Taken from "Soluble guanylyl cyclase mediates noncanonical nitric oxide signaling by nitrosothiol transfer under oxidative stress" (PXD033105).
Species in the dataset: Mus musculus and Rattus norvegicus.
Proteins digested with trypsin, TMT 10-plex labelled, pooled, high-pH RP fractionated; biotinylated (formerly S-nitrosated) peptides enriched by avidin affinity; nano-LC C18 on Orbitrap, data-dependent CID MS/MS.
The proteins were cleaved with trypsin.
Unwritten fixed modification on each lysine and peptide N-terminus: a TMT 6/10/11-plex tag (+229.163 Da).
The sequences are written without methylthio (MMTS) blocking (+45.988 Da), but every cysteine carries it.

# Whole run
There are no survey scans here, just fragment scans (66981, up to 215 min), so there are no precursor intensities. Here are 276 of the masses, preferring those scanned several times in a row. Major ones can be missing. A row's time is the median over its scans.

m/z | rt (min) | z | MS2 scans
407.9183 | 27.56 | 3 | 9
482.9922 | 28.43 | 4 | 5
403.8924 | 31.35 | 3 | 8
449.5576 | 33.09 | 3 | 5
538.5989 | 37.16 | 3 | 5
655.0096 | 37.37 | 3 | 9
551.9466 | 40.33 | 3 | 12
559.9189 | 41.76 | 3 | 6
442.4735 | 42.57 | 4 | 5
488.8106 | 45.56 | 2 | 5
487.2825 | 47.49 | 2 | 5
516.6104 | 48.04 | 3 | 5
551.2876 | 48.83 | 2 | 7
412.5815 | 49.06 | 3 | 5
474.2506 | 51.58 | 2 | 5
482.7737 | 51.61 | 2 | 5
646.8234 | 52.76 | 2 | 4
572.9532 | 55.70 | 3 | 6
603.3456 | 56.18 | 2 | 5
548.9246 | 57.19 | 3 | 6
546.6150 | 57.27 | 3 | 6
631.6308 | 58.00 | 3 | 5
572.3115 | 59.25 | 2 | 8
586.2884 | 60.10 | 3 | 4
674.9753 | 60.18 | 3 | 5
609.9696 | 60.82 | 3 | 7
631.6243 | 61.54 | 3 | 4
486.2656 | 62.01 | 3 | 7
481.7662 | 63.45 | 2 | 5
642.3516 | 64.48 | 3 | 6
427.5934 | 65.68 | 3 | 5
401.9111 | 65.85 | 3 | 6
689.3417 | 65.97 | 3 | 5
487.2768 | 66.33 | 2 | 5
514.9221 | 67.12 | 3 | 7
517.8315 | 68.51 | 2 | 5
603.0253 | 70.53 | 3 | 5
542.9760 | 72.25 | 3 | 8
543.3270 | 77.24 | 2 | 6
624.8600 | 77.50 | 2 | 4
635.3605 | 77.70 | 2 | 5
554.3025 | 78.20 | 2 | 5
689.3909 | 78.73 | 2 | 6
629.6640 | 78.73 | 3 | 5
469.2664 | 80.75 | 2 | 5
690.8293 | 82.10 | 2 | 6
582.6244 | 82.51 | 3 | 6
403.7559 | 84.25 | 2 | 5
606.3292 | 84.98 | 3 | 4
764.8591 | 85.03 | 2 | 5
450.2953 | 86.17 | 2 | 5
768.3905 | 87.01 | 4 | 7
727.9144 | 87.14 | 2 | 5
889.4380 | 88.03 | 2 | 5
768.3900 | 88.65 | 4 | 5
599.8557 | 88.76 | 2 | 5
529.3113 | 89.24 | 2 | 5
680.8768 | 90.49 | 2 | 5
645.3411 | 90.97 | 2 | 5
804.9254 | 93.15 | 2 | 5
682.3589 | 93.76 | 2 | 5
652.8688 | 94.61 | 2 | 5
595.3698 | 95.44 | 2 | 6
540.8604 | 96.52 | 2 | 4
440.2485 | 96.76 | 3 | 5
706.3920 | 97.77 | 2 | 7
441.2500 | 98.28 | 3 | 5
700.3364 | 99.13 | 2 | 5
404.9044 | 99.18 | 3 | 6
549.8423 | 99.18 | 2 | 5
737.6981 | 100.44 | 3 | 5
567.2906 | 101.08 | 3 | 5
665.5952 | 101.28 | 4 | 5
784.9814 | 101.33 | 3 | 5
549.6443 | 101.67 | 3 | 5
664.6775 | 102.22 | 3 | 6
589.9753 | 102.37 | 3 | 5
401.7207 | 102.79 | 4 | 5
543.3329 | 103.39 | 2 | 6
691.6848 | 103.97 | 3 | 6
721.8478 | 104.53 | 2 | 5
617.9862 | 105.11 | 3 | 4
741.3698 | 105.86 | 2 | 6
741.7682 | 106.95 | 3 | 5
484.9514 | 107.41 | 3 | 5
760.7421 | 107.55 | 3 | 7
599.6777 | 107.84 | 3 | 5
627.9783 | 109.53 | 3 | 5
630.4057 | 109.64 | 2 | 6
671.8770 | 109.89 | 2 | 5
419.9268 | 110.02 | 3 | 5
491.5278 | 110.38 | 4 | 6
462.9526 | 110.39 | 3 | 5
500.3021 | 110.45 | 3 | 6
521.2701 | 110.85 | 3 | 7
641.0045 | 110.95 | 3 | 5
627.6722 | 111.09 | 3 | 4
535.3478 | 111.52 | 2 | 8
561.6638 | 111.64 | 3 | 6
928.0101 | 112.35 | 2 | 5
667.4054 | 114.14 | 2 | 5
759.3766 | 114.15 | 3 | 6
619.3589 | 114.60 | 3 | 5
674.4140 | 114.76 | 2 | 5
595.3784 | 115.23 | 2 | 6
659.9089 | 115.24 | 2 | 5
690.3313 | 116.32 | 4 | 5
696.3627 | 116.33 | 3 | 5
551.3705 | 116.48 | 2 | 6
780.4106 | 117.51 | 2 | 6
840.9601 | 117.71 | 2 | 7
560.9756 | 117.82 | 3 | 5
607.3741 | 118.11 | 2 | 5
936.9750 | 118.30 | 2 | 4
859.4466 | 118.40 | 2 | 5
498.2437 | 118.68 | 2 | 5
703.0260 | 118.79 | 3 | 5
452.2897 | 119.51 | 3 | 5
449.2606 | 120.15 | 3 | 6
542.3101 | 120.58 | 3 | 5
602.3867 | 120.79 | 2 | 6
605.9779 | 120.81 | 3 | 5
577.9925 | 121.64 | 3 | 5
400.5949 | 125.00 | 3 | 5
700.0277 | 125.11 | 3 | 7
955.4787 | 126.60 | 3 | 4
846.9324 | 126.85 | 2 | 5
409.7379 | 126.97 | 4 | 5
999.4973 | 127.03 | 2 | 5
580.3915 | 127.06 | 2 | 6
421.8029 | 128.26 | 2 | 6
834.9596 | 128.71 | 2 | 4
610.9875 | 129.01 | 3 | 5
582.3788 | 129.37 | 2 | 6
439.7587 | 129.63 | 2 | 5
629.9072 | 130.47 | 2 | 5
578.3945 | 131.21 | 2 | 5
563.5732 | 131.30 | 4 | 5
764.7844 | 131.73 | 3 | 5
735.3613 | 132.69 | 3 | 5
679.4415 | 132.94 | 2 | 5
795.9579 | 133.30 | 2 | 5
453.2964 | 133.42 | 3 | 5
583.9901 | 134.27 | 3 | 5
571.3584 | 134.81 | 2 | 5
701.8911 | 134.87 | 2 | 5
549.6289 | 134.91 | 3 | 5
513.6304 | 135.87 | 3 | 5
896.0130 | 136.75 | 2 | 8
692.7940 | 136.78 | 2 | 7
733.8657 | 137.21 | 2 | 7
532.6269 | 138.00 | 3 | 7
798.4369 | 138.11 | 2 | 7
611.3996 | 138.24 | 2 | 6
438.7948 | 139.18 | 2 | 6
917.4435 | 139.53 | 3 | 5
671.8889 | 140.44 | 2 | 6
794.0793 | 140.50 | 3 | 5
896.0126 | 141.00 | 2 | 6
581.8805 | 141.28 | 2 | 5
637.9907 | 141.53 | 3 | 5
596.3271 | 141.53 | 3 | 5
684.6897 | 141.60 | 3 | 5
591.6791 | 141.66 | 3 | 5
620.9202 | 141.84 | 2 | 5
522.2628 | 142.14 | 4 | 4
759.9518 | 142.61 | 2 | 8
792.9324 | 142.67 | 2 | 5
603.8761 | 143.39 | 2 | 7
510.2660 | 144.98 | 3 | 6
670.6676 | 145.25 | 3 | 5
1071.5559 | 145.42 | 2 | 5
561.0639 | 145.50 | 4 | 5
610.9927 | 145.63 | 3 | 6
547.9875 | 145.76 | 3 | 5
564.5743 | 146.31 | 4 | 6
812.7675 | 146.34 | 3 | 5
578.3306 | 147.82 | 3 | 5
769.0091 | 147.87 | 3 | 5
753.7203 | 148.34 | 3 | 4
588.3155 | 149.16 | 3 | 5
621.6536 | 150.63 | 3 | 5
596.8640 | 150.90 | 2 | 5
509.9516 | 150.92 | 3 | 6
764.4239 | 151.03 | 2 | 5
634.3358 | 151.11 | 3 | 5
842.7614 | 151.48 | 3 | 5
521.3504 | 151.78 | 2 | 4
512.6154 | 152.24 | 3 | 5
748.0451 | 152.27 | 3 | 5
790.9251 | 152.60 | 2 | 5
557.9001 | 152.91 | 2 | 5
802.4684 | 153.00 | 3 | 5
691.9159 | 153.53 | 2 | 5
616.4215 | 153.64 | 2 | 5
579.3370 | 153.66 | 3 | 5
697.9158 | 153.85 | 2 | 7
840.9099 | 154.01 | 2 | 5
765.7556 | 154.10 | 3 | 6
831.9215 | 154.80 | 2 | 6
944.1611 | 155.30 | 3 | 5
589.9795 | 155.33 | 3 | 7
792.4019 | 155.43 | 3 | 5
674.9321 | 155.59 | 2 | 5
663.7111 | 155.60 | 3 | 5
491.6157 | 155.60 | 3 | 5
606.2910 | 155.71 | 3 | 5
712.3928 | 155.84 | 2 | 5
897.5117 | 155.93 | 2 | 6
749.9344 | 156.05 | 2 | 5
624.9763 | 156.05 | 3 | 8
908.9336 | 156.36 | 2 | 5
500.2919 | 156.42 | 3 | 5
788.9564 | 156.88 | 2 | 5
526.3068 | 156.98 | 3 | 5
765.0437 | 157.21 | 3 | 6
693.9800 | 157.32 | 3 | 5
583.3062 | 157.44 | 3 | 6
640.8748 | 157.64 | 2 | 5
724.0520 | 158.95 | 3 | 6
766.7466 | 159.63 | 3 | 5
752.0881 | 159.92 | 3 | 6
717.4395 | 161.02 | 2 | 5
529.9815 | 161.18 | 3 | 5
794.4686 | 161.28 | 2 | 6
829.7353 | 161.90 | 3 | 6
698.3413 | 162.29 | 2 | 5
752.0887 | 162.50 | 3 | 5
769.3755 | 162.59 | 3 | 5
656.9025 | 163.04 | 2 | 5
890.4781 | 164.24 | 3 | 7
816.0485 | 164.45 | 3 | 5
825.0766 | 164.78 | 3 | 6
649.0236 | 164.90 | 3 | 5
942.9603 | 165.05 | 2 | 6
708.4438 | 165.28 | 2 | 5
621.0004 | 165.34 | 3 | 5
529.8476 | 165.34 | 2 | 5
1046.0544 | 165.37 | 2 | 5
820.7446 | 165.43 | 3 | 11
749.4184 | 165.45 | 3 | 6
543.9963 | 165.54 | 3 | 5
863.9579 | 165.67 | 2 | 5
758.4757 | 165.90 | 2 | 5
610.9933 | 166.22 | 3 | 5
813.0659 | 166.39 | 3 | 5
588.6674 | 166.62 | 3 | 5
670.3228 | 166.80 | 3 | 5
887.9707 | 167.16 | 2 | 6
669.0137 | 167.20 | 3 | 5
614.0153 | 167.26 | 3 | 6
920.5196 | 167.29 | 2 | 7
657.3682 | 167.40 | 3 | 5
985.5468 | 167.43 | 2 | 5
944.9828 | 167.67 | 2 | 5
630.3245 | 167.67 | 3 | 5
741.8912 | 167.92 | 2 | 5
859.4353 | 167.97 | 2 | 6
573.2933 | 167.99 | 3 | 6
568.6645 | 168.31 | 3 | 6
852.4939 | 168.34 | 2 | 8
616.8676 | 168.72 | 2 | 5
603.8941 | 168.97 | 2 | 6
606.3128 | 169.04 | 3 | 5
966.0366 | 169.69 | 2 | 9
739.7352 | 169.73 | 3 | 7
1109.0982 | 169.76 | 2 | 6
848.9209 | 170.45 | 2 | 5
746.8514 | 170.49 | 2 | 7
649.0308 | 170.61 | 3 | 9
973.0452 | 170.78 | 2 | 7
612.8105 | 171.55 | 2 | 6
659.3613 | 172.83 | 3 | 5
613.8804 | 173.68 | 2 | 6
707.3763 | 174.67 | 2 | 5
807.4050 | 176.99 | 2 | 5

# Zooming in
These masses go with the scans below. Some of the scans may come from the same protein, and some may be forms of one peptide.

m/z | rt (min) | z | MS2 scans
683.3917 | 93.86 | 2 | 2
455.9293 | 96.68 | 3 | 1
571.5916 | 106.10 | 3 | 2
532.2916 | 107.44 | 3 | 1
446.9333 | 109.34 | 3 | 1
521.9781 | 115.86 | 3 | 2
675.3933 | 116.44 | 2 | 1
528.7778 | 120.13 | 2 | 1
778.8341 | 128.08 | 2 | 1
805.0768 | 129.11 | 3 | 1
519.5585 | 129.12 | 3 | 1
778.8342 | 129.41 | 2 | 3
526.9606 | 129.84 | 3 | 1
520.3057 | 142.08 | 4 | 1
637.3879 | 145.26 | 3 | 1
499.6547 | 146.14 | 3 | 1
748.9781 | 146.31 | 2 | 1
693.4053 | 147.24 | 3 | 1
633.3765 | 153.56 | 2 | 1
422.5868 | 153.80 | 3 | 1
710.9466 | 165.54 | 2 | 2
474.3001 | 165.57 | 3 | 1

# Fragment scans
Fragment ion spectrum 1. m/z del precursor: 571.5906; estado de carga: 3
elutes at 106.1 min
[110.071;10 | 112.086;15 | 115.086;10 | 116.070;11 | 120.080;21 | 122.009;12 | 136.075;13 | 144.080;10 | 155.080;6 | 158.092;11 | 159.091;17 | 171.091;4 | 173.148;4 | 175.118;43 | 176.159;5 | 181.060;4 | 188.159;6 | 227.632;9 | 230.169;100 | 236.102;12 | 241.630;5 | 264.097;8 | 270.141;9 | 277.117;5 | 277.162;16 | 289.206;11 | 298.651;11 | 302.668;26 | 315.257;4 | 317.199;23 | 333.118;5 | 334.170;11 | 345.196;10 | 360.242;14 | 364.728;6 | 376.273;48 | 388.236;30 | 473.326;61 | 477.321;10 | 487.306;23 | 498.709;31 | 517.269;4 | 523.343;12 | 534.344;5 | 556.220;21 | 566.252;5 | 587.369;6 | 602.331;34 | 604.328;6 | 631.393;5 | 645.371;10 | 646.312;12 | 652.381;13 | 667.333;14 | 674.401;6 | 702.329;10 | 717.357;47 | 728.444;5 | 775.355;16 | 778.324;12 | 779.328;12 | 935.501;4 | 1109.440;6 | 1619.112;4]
Peak annotations:
mz,ion
175.12,y1
604.33,y4
302.67,y4++
498.71,y7++
556.22,y8++
317.20,b1
388.24,b2
487.31,b3
602.33,b4
717.36,b5
1109.44,b8
158.09,y1-NH3
702.33,y5-NH3
289.21,a1
360.24,a2
112.09,immonium R-NH3
159.09,immonium W
230.17,intact tag
Top candidate: SAVDDCQDSWRR
Match confidence: confident, 99%
Source protein: 6-phosphogluconate dehydrogenase, decarboxylating (Pgd, P85968, Rattus norvegicus)

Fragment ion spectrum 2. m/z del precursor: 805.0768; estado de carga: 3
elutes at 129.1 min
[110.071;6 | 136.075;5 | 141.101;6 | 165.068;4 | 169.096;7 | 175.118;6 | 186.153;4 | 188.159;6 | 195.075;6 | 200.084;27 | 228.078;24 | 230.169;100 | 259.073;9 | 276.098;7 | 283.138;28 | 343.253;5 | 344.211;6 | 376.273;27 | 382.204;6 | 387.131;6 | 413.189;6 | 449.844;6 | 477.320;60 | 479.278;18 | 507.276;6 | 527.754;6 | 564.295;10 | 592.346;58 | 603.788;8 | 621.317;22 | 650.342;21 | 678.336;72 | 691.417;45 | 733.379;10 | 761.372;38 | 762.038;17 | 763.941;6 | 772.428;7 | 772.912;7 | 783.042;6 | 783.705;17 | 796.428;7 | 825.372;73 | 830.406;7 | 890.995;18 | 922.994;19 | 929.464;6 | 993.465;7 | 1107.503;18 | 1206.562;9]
Peak annotations:
mz,ion
376.27,y1
477.32,y2
592.35,y3
691.42,y4
344.21,b2
507.28,b3
564.30,b4
621.32,b5
678.34,b6
825.37,b7
993.47,b9
1107.50,b10
1206.56,b11
761.37,b7-CH4SO
929.46,b9-CH4SO
479.28,a3
650.34,a6
141.10,PA-CO internal
169.10,PA internal
276.10,QM(ox) internal
283.14,PAN internal
382.20,PANV internal
136.08,immonium Y
230.17,intact tag
Top candidate: GGYGGGM(ox)PANVQM(ox)QLVDTK
Match confidence: confident, 99%
Source protein: CDC42 small effector protein 2 (Cdc42se2, A1L1K4, Rattus norvegicus)

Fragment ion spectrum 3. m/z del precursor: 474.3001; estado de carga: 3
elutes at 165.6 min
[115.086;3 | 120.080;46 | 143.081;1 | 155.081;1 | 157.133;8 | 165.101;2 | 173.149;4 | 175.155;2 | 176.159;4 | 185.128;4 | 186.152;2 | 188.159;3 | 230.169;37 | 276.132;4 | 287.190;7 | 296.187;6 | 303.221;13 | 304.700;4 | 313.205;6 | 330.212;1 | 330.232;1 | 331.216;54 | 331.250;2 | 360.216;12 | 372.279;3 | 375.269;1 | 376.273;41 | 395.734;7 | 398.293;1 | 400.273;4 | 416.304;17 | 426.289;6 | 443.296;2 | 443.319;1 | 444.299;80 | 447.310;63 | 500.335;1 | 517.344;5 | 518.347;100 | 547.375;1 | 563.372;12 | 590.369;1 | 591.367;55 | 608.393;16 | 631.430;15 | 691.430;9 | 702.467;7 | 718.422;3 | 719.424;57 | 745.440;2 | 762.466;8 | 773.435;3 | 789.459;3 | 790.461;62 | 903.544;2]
Peak annotations:
mz,ion
376.27,y1
447.31,y2
518.35,y3
631.43,y4
702.47,y5
331.22,b1
444.30,b2
591.37,b3
719.42,b4
790.46,b5
903.54,b6
500.34,y3-H2O
426.29,b2-H2O
773.44,b5-NH3
303.22,a1
416.30,a2
563.37,a3
691.43,a4
762.47,a5
115.09,AA-CO internal
143.08,AA internal
157.13,AI-CO internal
185.13,AI internal
276.13,FQ internal
120.08,immonium F
230.17,intact tag
Top candidate: TIFQAIAAK
Match confidence: confident, 99%
Source protein: 6-phosphogluconate dehydrogenase, decarboxylating (Pgd, P85968, Rattus norvegicus)

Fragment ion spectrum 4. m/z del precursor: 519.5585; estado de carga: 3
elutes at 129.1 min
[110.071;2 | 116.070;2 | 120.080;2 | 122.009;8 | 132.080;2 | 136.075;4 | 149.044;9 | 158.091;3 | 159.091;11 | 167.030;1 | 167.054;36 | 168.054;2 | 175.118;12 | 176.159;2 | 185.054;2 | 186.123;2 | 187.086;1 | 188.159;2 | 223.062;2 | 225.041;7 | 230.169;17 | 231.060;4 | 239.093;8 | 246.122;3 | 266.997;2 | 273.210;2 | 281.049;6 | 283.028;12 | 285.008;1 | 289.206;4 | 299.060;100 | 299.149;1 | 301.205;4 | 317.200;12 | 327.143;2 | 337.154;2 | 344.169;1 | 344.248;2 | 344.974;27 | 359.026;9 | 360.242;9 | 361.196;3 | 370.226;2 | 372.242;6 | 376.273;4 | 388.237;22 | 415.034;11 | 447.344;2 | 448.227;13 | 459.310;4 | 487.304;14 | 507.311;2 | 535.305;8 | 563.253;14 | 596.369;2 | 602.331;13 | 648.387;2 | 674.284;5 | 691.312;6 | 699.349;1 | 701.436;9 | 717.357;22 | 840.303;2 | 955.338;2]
Against scan 1, this peptide measures about 156.10 Da lighter. Recurring here: that scan's b1, b2, b3, b4, b5 and y1. Moved by the same mass: scan 1's y4 to 448.23 (y3 here).
Peak annotations:
mz,ion
175.12,y1
361.20,y2
448.23,y3
563.25,y4
691.31,y5
840.30,y6
955.34,y7
317.20,b1
388.24,b2
487.30,b3
602.33,b4
717.36,b5
158.09,y1-NH3
344.17,y2-NH3
674.28,y5-NH3
337.15,y5-H2O++
370.23,b2-H2O
699.35,b5-H2O
289.21,a1
360.24,a2
459.31,a3
159.09,immonium W
230.17,intact tag
Top candidate: SAVDDCQDSWR
Match confidence: confident, 99%
Source protein: 6-phosphogluconate dehydrogenase, decarboxylating (Pgd, P85968, Rattus norvegicus)

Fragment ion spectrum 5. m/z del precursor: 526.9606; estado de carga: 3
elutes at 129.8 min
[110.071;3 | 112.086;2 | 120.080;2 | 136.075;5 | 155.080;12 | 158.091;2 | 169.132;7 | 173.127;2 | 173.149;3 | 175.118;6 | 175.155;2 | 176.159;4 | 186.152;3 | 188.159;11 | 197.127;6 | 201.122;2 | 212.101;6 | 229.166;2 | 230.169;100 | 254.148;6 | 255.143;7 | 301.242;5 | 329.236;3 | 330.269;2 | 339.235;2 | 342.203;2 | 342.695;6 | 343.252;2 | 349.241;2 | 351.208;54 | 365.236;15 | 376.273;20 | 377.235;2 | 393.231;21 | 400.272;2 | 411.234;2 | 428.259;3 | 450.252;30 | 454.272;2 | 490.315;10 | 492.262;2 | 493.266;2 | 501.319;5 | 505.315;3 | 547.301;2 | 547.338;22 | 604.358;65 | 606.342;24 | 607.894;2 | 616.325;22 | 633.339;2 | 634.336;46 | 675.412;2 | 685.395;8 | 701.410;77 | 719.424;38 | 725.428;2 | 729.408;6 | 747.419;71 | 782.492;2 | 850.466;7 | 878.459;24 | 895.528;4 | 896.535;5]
Peak annotations:
mz,ion
376.27,y1
490.32,y2
547.34,y3
604.36,y4
701.41,y5
351.21,y5++
393.23,b1
450.25,b2
547.30,b3
634.34,b4
747.42,b5
878.46,b6
342.70,y5-NH3++
616.33,b4-H2O
729.41,b5-H2O
365.24,a1
606.34,a4
719.42,a5
850.47,a6
155.08,GP internal
173.13,SL-CO internal
201.12,SL internal
212.10,PGG internal
136.08,immonium Y
230.17,intact tag
Top candidate: YGPSLMPGGNK
Match confidence: confident, 99%
Source protein: 6-phosphogluconate dehydrogenase, decarboxylating (Pgd, P85968, Rattus norvegicus)

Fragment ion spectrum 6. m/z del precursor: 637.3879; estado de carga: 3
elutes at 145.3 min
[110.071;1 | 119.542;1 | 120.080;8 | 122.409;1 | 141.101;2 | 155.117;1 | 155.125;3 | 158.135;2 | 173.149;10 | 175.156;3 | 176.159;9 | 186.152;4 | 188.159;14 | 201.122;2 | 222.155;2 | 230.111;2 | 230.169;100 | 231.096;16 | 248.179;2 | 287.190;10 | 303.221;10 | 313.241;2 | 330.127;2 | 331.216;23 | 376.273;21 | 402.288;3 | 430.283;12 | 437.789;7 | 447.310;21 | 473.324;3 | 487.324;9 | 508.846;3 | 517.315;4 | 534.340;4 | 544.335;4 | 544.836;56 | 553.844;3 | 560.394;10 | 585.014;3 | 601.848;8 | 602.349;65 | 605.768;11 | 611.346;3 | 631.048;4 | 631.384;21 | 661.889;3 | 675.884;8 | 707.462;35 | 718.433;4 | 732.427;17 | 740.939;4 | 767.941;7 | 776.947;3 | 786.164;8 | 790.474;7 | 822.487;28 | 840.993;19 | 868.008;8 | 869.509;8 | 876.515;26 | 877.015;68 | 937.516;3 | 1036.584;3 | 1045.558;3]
Peak annotations:
mz,ion
376.27,y1
447.31,y2
560.39,y3
707.46,y4
822.49,y5
937.52,y6
1036.58,y7
740.94,y9++
790.47,y10++
331.22,b1
430.28,b2
517.32,b3
437.79,b4++
487.32,b5++
544.84,b6++
602.35,b7++
675.88,b8++
732.43,b9++
767.94,b10++
303.22,a1
402.29,a2
631.38,parent-H2O+++
330.13,VDD internal
120.08,immonium F
230.17,intact tag
Top candidate: TVSKVDDFLAK
Match confidence: confident, 99%
Source protein: 6-phosphogluconate dehydrogenase, decarboxylating (Pgd, P85968, Rattus norvegicus)

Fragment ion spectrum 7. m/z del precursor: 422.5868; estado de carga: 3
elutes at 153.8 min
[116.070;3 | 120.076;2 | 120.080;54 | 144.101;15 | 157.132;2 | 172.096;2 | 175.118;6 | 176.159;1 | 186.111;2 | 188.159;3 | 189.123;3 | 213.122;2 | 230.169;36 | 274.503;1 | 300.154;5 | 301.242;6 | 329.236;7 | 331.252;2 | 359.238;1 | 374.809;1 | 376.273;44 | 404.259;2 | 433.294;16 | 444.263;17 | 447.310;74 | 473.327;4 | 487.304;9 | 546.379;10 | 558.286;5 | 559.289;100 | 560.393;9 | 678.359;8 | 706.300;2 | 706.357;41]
Compared with scan 6, the neutral mass is about 644.40 Da lighter. Shared peaks include that scan's y1, y2 and y3.
Peak annotations:
mz,ion
376.27,y1
447.31,y2
560.39,y3
329.24,b1
444.26,b2
559.29,b3
706.36,b4
301.24,a1
678.36,a4
120.08,immonium F
230.17,intact tag
Top candidate: VDDFLAK
Match confidence: confident, 99%
Source protein: 6-phosphogluconate dehydrogenase, decarboxylating (Pgd, P85968, Rattus norvegicus)

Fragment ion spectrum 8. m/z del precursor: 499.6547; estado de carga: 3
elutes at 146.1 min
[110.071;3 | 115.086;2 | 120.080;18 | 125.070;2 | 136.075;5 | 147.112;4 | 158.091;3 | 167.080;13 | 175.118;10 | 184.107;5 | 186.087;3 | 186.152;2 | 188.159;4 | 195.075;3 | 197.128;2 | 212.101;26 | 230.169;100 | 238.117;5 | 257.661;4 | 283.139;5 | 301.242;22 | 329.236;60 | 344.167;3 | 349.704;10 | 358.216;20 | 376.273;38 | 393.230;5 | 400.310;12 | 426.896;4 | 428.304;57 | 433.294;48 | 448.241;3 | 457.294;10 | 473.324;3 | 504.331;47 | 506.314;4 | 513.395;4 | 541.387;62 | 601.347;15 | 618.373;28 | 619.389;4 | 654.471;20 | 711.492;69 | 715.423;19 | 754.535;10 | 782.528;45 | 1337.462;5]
Peak annotations:
mz,ion
376.27,y1
433.29,y2
504.33,y3
618.37,y4
715.42,y5
358.22,y5++
329.24,b1
428.30,b2
541.39,b3
654.47,b4
711.49,b5
782.53,b6
601.35,y4-NH3
349.70,y5-NH3++
301.24,a1
400.31,a2
513.40,a3
754.54,a6
158.09,NA-CO internal
184.11,PN-CO internal
186.09,NA internal
212.10,PN internal
283.14,APN internal
230.17,intact tag
Top candidate: VVLLGAPNAGK
Match confidence: confident, 99%
Source protein: GTPase Era, mitochondrial (Eral1, Q9CZU4, Mus musculus)

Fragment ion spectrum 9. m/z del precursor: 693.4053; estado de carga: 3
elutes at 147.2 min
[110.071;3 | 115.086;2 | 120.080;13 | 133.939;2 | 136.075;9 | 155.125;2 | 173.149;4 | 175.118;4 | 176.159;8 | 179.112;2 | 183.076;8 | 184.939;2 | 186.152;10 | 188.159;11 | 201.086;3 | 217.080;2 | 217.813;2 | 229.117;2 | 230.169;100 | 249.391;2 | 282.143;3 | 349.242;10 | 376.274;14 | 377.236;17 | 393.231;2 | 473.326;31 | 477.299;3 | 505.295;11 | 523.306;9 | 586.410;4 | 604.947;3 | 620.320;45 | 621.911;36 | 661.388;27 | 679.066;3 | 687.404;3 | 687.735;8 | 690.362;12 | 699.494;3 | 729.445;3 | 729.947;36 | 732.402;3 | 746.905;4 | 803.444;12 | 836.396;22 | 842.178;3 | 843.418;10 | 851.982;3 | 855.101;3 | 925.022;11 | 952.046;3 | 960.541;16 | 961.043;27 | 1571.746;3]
Peak annotations:
mz,ion
376.27,y1
473.33,y2
586.41,y3
699.49,y4
621.91,y7++
729.95,y9++
377.24,b1
505.30,b2
620.32,b3
836.40,b5
690.36,b8++
746.91,b9++
803.44,b10++
349.24,a1
477.30,a2
687.40,parent-H2O+++
687.74,parent-NH3+++
217.08,DT internal
120.08,immonium F
230.17,intact tag
Top candidate: FQDTDGKELLPK
Match confidence: confident, 99%
Source protein: 6-phosphogluconate dehydrogenase, decarboxylating (Pgd, P85968, Rattus norvegicus)

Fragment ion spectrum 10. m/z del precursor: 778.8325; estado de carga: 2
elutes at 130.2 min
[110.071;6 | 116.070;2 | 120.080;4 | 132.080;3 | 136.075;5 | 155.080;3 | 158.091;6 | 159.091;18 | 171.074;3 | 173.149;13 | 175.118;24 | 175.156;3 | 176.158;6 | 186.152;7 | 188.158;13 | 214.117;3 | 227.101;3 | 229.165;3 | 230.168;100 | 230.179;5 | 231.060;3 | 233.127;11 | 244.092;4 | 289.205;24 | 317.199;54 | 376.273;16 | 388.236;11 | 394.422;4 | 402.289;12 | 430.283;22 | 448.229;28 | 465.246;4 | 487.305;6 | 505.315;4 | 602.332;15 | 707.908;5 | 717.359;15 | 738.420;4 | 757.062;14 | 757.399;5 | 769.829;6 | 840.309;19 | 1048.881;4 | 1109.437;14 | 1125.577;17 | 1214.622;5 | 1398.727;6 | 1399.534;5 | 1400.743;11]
The same neutral mass as scan 4, at another charge. Shared peaks include scan 4's b1, b2, b3, b4, b5, y1, y3 and y6.
Peak annotations:
mz,ion
175.12,y1
448.23,y3
840.31,y6
317.20,b1
388.24,b2
487.31,b3
602.33,b4
717.36,b5
1109.44,b8
158.09,y1-NH3
289.21,a1
769.83,parent-H2O++
231.06,DD internal
244.09,QD internal
159.09,immonium W
230.17,intact tag
Top candidate: SAVDDCQDSWR
Match confidence: confident, 99%
Source protein: 6-phosphogluconate dehydrogenase, decarboxylating (Pgd, P85968, Rattus norvegicus)

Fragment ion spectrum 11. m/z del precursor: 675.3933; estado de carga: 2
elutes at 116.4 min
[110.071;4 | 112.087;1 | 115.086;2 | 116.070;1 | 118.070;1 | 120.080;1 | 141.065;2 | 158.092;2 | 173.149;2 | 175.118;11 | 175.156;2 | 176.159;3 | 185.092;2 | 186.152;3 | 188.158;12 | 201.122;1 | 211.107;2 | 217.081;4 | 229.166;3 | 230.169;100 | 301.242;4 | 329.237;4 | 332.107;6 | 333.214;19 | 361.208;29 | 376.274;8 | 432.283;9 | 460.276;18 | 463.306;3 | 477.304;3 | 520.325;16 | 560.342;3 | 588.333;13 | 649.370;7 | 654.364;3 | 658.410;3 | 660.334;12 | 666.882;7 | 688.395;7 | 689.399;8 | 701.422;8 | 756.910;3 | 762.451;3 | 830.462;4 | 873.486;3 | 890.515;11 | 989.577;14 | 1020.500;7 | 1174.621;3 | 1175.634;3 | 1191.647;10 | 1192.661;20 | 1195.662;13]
Peak annotations:
mz,ion
376.27,y1
463.31,y2
520.33,y3
649.37,y4
762.45,y5
890.52,y6
989.58,y7
361.21,b1
460.28,b2
588.33,b3
701.42,b4
830.46,b5
873.49,y6-NH3
333.21,a1
432.28,a2
560.34,a3
666.88,parent-NH3++
230.17,intact tag
Top candidate: MVQLEGSK
Match confidence: confident, 99%
Source protein: 6-phosphogluconate dehydrogenase, decarboxylating (Pgd, P85968, Rattus norvegicus)

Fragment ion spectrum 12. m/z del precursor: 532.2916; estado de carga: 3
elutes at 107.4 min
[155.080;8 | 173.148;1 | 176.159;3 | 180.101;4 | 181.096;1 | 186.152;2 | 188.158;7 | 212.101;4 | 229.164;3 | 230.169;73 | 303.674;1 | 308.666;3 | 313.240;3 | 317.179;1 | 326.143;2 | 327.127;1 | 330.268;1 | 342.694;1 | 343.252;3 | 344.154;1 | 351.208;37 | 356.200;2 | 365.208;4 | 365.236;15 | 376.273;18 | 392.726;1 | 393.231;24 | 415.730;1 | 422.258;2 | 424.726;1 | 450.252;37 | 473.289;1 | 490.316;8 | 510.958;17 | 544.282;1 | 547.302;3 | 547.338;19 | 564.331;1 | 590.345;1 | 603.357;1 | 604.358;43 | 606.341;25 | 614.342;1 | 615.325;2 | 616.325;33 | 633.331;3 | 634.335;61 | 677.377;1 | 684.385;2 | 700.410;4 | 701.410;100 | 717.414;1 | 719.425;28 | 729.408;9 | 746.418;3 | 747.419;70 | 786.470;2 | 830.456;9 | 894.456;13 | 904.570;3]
Against scan 5, this peptide measures about 15.99 Da heavier. Shared peaks include that scan's b4, b5, y1, y2, y3, y4, y5 and y5++. Moved by the same mass: scan 5's b6 to 894.46.
Peak annotations:
mz,ion
376.27,y1
490.32,y2
547.34,y3
604.36,y4
701.41,y5
351.21,y5++
424.73,y6++
393.23,b1
450.25,b2
547.30,b3
634.34,b4
747.42,b5
894.46,b6
473.29,y2-NH3
684.39,y5-NH3
342.69,y5-NH3++
392.73,y6-CH4SO++
616.33,b4-H2O
729.41,b5-H2O
830.46,b6-CH4SO
365.24,a1
422.26,a2
606.34,a4
719.43,a5
510.96,parent-CH4SO+++
155.08,GP internal
212.10,PGG internal
326.14,PGGN internal
230.17,intact tag
Top candidate: YGPSLM(ox)PGGNK
Match confidence: confident, 99%
Source protein: 6-phosphogluconate dehydrogenase, decarboxylating (Pgd, P85968, Rattus norvegicus)

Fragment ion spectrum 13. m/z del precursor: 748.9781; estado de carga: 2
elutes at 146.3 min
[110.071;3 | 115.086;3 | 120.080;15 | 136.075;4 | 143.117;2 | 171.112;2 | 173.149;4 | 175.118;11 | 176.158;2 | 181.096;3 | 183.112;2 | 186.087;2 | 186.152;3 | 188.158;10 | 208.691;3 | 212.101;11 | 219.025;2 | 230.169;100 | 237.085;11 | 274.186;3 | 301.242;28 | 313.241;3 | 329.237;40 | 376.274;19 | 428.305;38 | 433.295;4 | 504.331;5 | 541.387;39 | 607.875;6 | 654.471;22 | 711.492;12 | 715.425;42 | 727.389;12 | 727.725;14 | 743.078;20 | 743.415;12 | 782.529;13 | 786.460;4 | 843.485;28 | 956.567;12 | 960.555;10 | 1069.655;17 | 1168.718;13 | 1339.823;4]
Same neutral mass as scan 8, in a different charge state and at about the same time. Recurring here: scan 8's b3, b4, b5, b6, y1, y2, y3 and y5.
Peak annotations:
mz,ion
376.27,y1
433.30,y2
504.33,y3
715.43,y5
786.46,y6
843.49,y7
956.57,y8
1069.66,y9
1168.72,y10
329.24,b1
428.31,b2
541.39,b3
654.47,b4
711.49,b5
782.53,b6
301.24,a1
143.12,LG-CO internal
171.11,LG internal
186.09,NA internal
212.10,PN internal
230.17,intact tag
Top candidate: VVLLGAPNAGK
Match confidence: confident, 99%
Source protein: GTPase Era, mitochondrial (Eral1, Q9CZU4, Mus musculus)

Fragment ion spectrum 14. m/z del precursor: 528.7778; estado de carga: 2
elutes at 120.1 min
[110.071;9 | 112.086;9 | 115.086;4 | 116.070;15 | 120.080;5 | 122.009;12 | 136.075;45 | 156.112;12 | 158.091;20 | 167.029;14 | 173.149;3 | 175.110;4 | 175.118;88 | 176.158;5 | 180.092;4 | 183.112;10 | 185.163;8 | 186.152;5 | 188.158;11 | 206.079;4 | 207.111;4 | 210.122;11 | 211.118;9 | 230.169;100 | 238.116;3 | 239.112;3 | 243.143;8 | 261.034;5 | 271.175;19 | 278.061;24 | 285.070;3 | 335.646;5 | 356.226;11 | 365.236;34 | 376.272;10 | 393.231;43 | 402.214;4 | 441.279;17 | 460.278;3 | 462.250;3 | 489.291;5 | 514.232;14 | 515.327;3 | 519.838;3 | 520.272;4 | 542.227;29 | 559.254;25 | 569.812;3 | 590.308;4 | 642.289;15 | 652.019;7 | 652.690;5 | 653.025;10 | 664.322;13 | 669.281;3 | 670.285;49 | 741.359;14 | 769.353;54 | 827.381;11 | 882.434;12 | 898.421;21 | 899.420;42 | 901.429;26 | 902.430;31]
Peak annotations:
mz,ion
175.12,y1
515.33,y5
664.32,y6
393.23,b1
542.23,b2
670.29,b4
882.43,b6
158.09,y1-NH3
365.24,a1
514.23,a2
642.29,a4
278.06,CAG internal
112.09,immonium R-NH3
136.08,immonium Y
230.17,intact tag
Top candidate: YCAGLVR
Match confidence: possible, 60%
Competing matches: YCAGVLR (unlikely, 10%)
The peaks leave doubt about the order of one residue pair.
Source protein: GTPase Era, mitochondrial (Eral1, Q9CZU4, Mus musculus), if the peptide is right

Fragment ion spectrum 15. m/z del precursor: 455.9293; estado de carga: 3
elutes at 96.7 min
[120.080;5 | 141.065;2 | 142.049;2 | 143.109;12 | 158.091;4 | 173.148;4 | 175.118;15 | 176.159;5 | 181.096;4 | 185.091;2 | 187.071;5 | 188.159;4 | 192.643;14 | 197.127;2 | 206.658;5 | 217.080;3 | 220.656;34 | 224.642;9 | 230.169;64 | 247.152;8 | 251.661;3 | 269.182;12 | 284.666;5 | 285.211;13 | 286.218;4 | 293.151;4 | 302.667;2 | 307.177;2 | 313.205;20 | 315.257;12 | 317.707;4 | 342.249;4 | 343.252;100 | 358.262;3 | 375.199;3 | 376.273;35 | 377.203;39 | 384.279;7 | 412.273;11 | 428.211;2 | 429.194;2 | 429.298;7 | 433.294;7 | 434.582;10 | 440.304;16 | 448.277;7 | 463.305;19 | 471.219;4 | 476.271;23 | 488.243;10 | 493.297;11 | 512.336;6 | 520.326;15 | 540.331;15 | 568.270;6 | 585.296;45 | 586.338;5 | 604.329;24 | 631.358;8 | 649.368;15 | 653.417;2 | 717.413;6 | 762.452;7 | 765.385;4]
Compared with scan 11, the neutral mass is about 15.99 Da heavier. Shared peaks include that scan's y1, y2, y3, y4 and y5. Moved by the same mass: that scan's b1 to 377.20, b2 to 476.27, b3 to 604.33, b4 to 717.41.
Peak annotations:
mz,ion
376.27,y1
463.31,y2
520.33,y3
649.37,y4
762.45,y5
377.20,b1
476.27,b2
604.33,b3
717.41,b4
358.26,y1-H2O
251.66,y3-H2O++
631.36,y4-H2O
412.27,b2-CH4SO
540.33,b3-CH4SO
653.42,b4-CH4SO
448.28,a2
428.21,QLEG internal
230.17,intact tag
Top candidate: M(ox)VQLEGSK
Match confidence: confident, 99%
Source protein: 6-phosphogluconate dehydrogenase, decarboxylating (Pgd, P85968, Rattus norvegicus)

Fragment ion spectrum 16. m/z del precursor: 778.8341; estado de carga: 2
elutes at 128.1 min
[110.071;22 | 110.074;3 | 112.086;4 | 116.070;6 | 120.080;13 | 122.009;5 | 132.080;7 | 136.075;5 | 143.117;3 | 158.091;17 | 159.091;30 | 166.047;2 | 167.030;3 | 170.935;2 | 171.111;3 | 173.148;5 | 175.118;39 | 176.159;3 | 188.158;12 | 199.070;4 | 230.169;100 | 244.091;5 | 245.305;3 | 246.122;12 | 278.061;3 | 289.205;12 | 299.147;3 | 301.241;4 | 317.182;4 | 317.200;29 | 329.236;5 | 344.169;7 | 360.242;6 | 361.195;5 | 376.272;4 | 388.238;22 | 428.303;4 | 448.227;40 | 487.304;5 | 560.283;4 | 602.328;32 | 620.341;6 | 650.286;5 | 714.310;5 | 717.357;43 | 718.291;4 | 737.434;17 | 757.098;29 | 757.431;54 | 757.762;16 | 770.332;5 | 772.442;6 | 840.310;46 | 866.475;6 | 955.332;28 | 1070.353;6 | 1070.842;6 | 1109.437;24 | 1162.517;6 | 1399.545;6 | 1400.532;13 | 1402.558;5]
Same neutral mass as scan 4, in a different charge state. Recurring here: scan 4's b3, b4, b5, y1, y2, y3, y6 and y7.
Peak annotations:
mz,ion
175.12,y1
361.20,y2
448.23,y3
840.31,y6
955.33,y7
1070.35,y8
317.20,b1
388.24,b2
487.30,b3
602.33,b4
717.36,b5
1109.44,b8
158.09,y1-NH3
344.17,y2-NH3
289.21,a1
360.24,a2
143.12,AV-CO internal
171.11,AV internal
244.09,QD internal
278.06,CQ internal
112.09,immonium R-NH3
159.09,immonium W
230.17,intact tag
Top candidate: SAVDDCQDSWR
Match confidence: confident, 99%
Source protein: 6-phosphogluconate dehydrogenase, decarboxylating (Pgd, P85968, Rattus norvegicus)

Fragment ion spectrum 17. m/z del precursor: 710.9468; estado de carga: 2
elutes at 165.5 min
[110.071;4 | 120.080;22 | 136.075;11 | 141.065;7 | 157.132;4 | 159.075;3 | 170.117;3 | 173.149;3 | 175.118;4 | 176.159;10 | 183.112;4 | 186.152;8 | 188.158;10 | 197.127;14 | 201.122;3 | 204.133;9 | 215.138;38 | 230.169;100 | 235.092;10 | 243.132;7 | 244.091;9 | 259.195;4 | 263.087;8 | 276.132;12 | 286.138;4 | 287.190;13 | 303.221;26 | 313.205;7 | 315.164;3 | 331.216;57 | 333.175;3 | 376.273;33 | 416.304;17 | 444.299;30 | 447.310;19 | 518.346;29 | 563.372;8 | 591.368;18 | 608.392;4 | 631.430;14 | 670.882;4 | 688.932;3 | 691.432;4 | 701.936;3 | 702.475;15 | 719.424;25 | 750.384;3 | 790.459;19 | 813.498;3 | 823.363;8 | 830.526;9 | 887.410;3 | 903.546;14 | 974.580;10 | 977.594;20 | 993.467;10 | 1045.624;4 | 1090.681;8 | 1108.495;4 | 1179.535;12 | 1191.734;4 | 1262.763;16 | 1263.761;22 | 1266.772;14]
Same neutral mass as scan 3, in a different charge state and at about the same time. The peaks in common include that scan's b3, b4, b5, b6, y1, y2, y3 and y4.
Peak annotations:
mz,ion
376.27,y1
447.31,y2
518.35,y3
631.43,y4
830.53,y6
977.59,y7
1090.68,y8
331.22,b1
444.30,b2
591.37,b3
719.42,b4
790.46,b5
903.55,b6
974.58,b7
1045.62,b8
813.50,y6-NH3
303.22,a1
416.30,a2
563.37,a3
691.43,a4
701.94,parent-H2O++
276.13,FQ internal
120.08,immonium F
230.17,intact tag
Top candidate: TIFQAIAAK
Match confidence: confident, 99%
Source protein: 6-phosphogluconate dehydrogenase, decarboxylating (Pgd, P85968, Rattus norvegicus)

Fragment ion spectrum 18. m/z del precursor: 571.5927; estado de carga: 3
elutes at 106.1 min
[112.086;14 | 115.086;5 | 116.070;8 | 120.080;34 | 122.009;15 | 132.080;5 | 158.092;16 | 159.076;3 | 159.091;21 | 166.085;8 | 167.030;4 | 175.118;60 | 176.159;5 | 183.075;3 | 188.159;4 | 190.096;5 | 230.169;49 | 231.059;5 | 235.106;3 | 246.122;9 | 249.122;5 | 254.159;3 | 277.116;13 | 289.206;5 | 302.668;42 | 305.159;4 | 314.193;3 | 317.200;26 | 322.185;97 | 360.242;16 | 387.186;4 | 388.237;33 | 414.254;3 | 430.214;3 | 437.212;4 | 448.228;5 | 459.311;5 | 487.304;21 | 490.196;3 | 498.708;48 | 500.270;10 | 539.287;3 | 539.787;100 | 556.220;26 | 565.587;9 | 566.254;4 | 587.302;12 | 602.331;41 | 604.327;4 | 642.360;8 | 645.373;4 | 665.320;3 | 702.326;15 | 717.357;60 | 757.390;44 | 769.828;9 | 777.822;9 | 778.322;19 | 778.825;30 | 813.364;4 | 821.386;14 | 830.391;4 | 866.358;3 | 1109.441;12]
Same precursor as scan 1 and at about the same time. The peaks in common include that scan's b4, b5, b8, y1, y4, y4++, y7++ and y8++.
Peak annotations:
mz,ion
175.12,y1
604.33,y4
302.67,y4++
498.71,y7++
556.22,y8++
317.20,b1
388.24,b2
487.30,b3
602.33,b4
717.36,b5
866.36,b6
1109.44,b8
769.83,b11++
158.09,y1-NH3
314.19,y2-NH3
500.27,y3-NH3
587.30,y4-NH3
702.33,y5-NH3
830.39,y6-NH3
490.20,y7-NH3++
289.21,a1
360.24,a2
459.31,a3
565.59,parent-H2O+++
231.06,DD internal
430.21,SWR internal
112.09,immonium R-NH3
159.09,immonium W
230.17,intact tag
Top candidate: SAVDDCQDSWRR
Match confidence: confident, 99%
Source protein: 6-phosphogluconate dehydrogenase, decarboxylating (Pgd, P85968, Rattus norvegicus)

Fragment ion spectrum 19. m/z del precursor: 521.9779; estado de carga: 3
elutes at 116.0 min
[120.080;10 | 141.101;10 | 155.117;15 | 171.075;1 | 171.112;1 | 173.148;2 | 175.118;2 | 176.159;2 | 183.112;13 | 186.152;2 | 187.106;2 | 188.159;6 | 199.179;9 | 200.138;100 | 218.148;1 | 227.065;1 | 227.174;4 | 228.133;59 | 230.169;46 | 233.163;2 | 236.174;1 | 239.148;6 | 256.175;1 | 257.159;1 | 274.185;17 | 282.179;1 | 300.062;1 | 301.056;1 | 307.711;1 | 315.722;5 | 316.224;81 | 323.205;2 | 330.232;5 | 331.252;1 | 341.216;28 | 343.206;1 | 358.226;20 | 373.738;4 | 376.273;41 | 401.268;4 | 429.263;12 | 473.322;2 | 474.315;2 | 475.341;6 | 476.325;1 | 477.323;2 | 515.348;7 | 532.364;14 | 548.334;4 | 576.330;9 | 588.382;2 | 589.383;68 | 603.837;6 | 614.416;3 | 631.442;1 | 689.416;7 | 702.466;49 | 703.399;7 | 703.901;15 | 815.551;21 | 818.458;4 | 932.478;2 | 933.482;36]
Peak annotations:
mz,ion
376.27,y1
631.44,y3
316.22,y3++
373.74,y4++
358.23,b1
429.26,b2
576.33,b3
689.42,b4
818.46,b5
933.48,b6
515.35,y2-NH3
614.42,y3-NH3
307.71,y3-NH3++
330.23,a1
401.27,a2
548.33,a3
120.08,immonium F
230.17,intact tag
Top candidate: QAFLEDVRK
Match confidence: confident, 99%
Source protein: 6-phosphogluconate dehydrogenase, decarboxylating (Pgd, P85968, Rattus norvegicus)

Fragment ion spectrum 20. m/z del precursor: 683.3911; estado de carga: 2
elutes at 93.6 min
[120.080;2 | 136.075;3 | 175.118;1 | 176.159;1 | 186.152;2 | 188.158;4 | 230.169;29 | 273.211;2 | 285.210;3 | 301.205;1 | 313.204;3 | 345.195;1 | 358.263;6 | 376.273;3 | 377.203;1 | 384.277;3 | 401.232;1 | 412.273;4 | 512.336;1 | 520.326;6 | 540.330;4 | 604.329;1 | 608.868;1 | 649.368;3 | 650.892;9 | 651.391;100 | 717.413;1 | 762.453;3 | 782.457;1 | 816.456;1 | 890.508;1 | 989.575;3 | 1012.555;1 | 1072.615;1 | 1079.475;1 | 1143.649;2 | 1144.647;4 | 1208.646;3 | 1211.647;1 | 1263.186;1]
Same neutral mass as scan 15, in a different charge state, but 3 min earlier. The peaks in common include scan 15's b1, b3, b4, y1, y3, y4 and y5.
Peak annotations:
mz,ion
376.27,y1
520.33,y3
649.37,y4
762.45,y5
890.51,y6
989.58,y7
377.20,b1
604.33,b3
717.41,b4
358.26,y1-H2O
412.27,b2-CH4SO
540.33,b3-CH4SO
782.46,b5-CH4SO
651.39,parent-CH4SO++
230.17,intact tag
Top candidate: M(ox)VQLEGSK
Match confidence: probable, 90%
Source protein: 6-phosphogluconate dehydrogenase, decarboxylating (Pgd, P85968, Rattus norvegicus)

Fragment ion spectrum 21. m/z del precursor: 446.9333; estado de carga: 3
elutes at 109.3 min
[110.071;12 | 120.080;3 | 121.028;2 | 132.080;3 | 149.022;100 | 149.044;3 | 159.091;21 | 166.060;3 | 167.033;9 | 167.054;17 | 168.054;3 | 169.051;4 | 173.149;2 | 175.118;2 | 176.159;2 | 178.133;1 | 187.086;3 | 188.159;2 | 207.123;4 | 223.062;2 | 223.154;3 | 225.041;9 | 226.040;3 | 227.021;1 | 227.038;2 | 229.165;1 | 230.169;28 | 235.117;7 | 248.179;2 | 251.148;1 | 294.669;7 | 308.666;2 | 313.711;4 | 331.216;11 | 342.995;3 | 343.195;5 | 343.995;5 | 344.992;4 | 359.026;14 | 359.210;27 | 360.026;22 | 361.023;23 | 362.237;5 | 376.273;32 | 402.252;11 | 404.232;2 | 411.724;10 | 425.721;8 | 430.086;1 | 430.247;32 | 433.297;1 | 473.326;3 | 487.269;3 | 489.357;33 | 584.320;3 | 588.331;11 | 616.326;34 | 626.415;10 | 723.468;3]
Peak annotations:
mz,ion
376.27,y1
489.36,y2
626.42,y3
313.71,y3++
723.47,y4
362.24,y4++
359.21,b1
430.25,b2
616.33,b3
425.72,b5++
331.22,a1
402.25,a2
588.33,a3
207.12,PH-CO internal
223.15,HI-CO internal
235.12,PH internal
251.15,HI internal
110.07,immonium H
159.09,immonium W
230.17,intact tag
Top candidate: EAWPHIK
Match confidence: confident, 99%
Source protein: 6-phosphogluconate dehydrogenase, decarboxylating (Pgd, P85968, Rattus norvegicus)

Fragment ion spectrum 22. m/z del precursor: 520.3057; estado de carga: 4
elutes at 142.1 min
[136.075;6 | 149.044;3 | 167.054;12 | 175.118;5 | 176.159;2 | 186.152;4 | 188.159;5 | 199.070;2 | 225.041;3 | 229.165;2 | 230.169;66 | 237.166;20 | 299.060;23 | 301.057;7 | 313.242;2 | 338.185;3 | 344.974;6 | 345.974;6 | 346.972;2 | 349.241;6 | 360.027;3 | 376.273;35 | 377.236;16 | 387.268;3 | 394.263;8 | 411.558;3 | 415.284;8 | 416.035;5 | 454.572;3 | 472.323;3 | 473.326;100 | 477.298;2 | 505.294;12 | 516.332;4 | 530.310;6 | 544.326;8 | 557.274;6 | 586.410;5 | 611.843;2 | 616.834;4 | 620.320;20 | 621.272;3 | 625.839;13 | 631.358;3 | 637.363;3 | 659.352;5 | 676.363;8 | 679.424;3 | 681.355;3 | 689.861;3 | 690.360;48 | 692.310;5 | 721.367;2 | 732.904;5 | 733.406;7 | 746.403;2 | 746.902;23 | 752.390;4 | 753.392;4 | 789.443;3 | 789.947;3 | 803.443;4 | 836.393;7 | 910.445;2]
The same neutral mass as scan 9, at another charge, but 5 min earlier. The peaks in common include that scan's b3, b5, b8++, b9++, b10++, y1, y2 and y3.
Peak annotations:
mz,ion
376.27,y1
473.33,y2
237.17,y2++
586.41,y3
679.42,y8++
377.24,b1
505.29,b2
620.32,b3
721.37,b4
836.39,b5
625.84,b7++
690.36,b8++
746.90,b9++
803.44,b10++
616.83,b7-H2O++
681.36,b8-H2O++
349.24,a1
477.30,a2
415.28,GK internal
530.31,DGK internal
544.33,GKE internal
631.36,TDGK internal
659.35,DGKE internal
230.17,intact tag
Top candidate: FQDTDGKELLPK
Match confidence: confident, 99%
Source protein: 6-phosphogluconate dehydrogenase, decarboxylating (Pgd, P85968, Rattus norvegicus)
Apparently also in the isolation window: M(ox)EDALDSYVIR (3+, m/z 519.60): y1 175.12, y3 387.27, b3 621.27, y5 637.36, b4 692.31, y6 752.39

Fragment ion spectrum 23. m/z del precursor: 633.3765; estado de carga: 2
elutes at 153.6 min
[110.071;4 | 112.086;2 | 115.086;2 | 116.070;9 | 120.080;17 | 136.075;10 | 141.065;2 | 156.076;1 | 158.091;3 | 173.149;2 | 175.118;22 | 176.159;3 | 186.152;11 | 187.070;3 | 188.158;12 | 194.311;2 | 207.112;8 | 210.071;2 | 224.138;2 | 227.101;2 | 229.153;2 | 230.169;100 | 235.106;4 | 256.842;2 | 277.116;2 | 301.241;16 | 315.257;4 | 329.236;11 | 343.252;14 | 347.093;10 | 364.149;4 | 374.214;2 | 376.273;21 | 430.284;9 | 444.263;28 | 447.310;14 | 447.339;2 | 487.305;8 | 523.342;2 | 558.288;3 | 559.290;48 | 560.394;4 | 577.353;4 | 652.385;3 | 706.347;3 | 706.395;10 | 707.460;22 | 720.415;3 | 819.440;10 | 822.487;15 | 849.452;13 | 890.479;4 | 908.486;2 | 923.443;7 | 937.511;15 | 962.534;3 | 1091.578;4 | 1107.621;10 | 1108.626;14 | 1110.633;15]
Same neutral mass as scan 7, at another charge and at about the same time. The peaks in common include scan 7's b1, b2, b3, y1, y2 and y3.
Peak annotations:
mz,ion
376.27,y1
447.31,y2
560.39,y3
707.46,y4
822.49,y5
937.51,y6
329.24,b1
444.26,b2
559.29,b3
819.44,b5
890.48,b6
430.28,y2-NH3
301.24,a1
120.08,immonium F
230.17,intact tag
Top candidate: VDDFLAK
Match confidence: confident, 99%
Source protein: 6-phosphogluconate dehydrogenase, decarboxylating (Pgd, P85968, Rattus norvegicus)

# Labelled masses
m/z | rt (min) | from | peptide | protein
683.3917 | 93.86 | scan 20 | M(ox)VQLEGSK | Pgd
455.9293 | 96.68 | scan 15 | M(ox)VQLEGSK | Pgd
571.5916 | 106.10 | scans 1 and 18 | SAVDDCQDSWRR | Pgd
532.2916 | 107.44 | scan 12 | YGPSLM(ox)PGGNK | Pgd
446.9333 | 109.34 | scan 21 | EAWPHIK | Pgd
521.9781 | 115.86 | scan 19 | QAFLEDVRK | Pgd
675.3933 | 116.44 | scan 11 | MVQLEGSK | Pgd
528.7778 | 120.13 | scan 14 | YCAGLVR (uncertain) | Eral1, if the peptide is right
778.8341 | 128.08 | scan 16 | SAVDDCQDSWR | Pgd
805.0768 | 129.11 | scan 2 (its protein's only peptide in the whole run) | GGYGGGM(ox)PANVQM(ox)QLVDTK | Cdc42se2 (rests on one peptide)
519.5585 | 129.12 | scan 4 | SAVDDCQDSWR | Pgd
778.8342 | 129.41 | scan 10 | SAVDDCQDSWR | Pgd
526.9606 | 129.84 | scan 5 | YGPSLMPGGNK | Pgd
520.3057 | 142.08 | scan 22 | FQDTDGKELLPK | Pgd
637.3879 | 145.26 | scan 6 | TVSKVDDFLAK | Pgd
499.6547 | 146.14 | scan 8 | VVLLGAPNAGK | Eral1
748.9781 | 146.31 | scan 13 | VVLLGAPNAGK | Eral1
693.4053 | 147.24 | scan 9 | FQDTDGKELLPK | Pgd
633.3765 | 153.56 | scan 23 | VDDFLAK | Pgd
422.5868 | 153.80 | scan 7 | VDDFLAK | Pgd
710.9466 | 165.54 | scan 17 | TIFQAIAAK | Pgd
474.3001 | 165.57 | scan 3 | TIFQAIAAK | Pgd

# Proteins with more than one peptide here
- Scans 1, 3, 4, 5, 6, 7, 9, 10, 11, 12, 15, 16, 17, 18, 19, 20, 21, 22 and 23: 10 peptides of 6-phosphogluconate dehydrogenase, decarboxylating (Pgd, P85968, Rattus norvegicus). These scans cover residues 35-45, 137-163, 242-253, 309-325 and 397-408 of its 483 residues.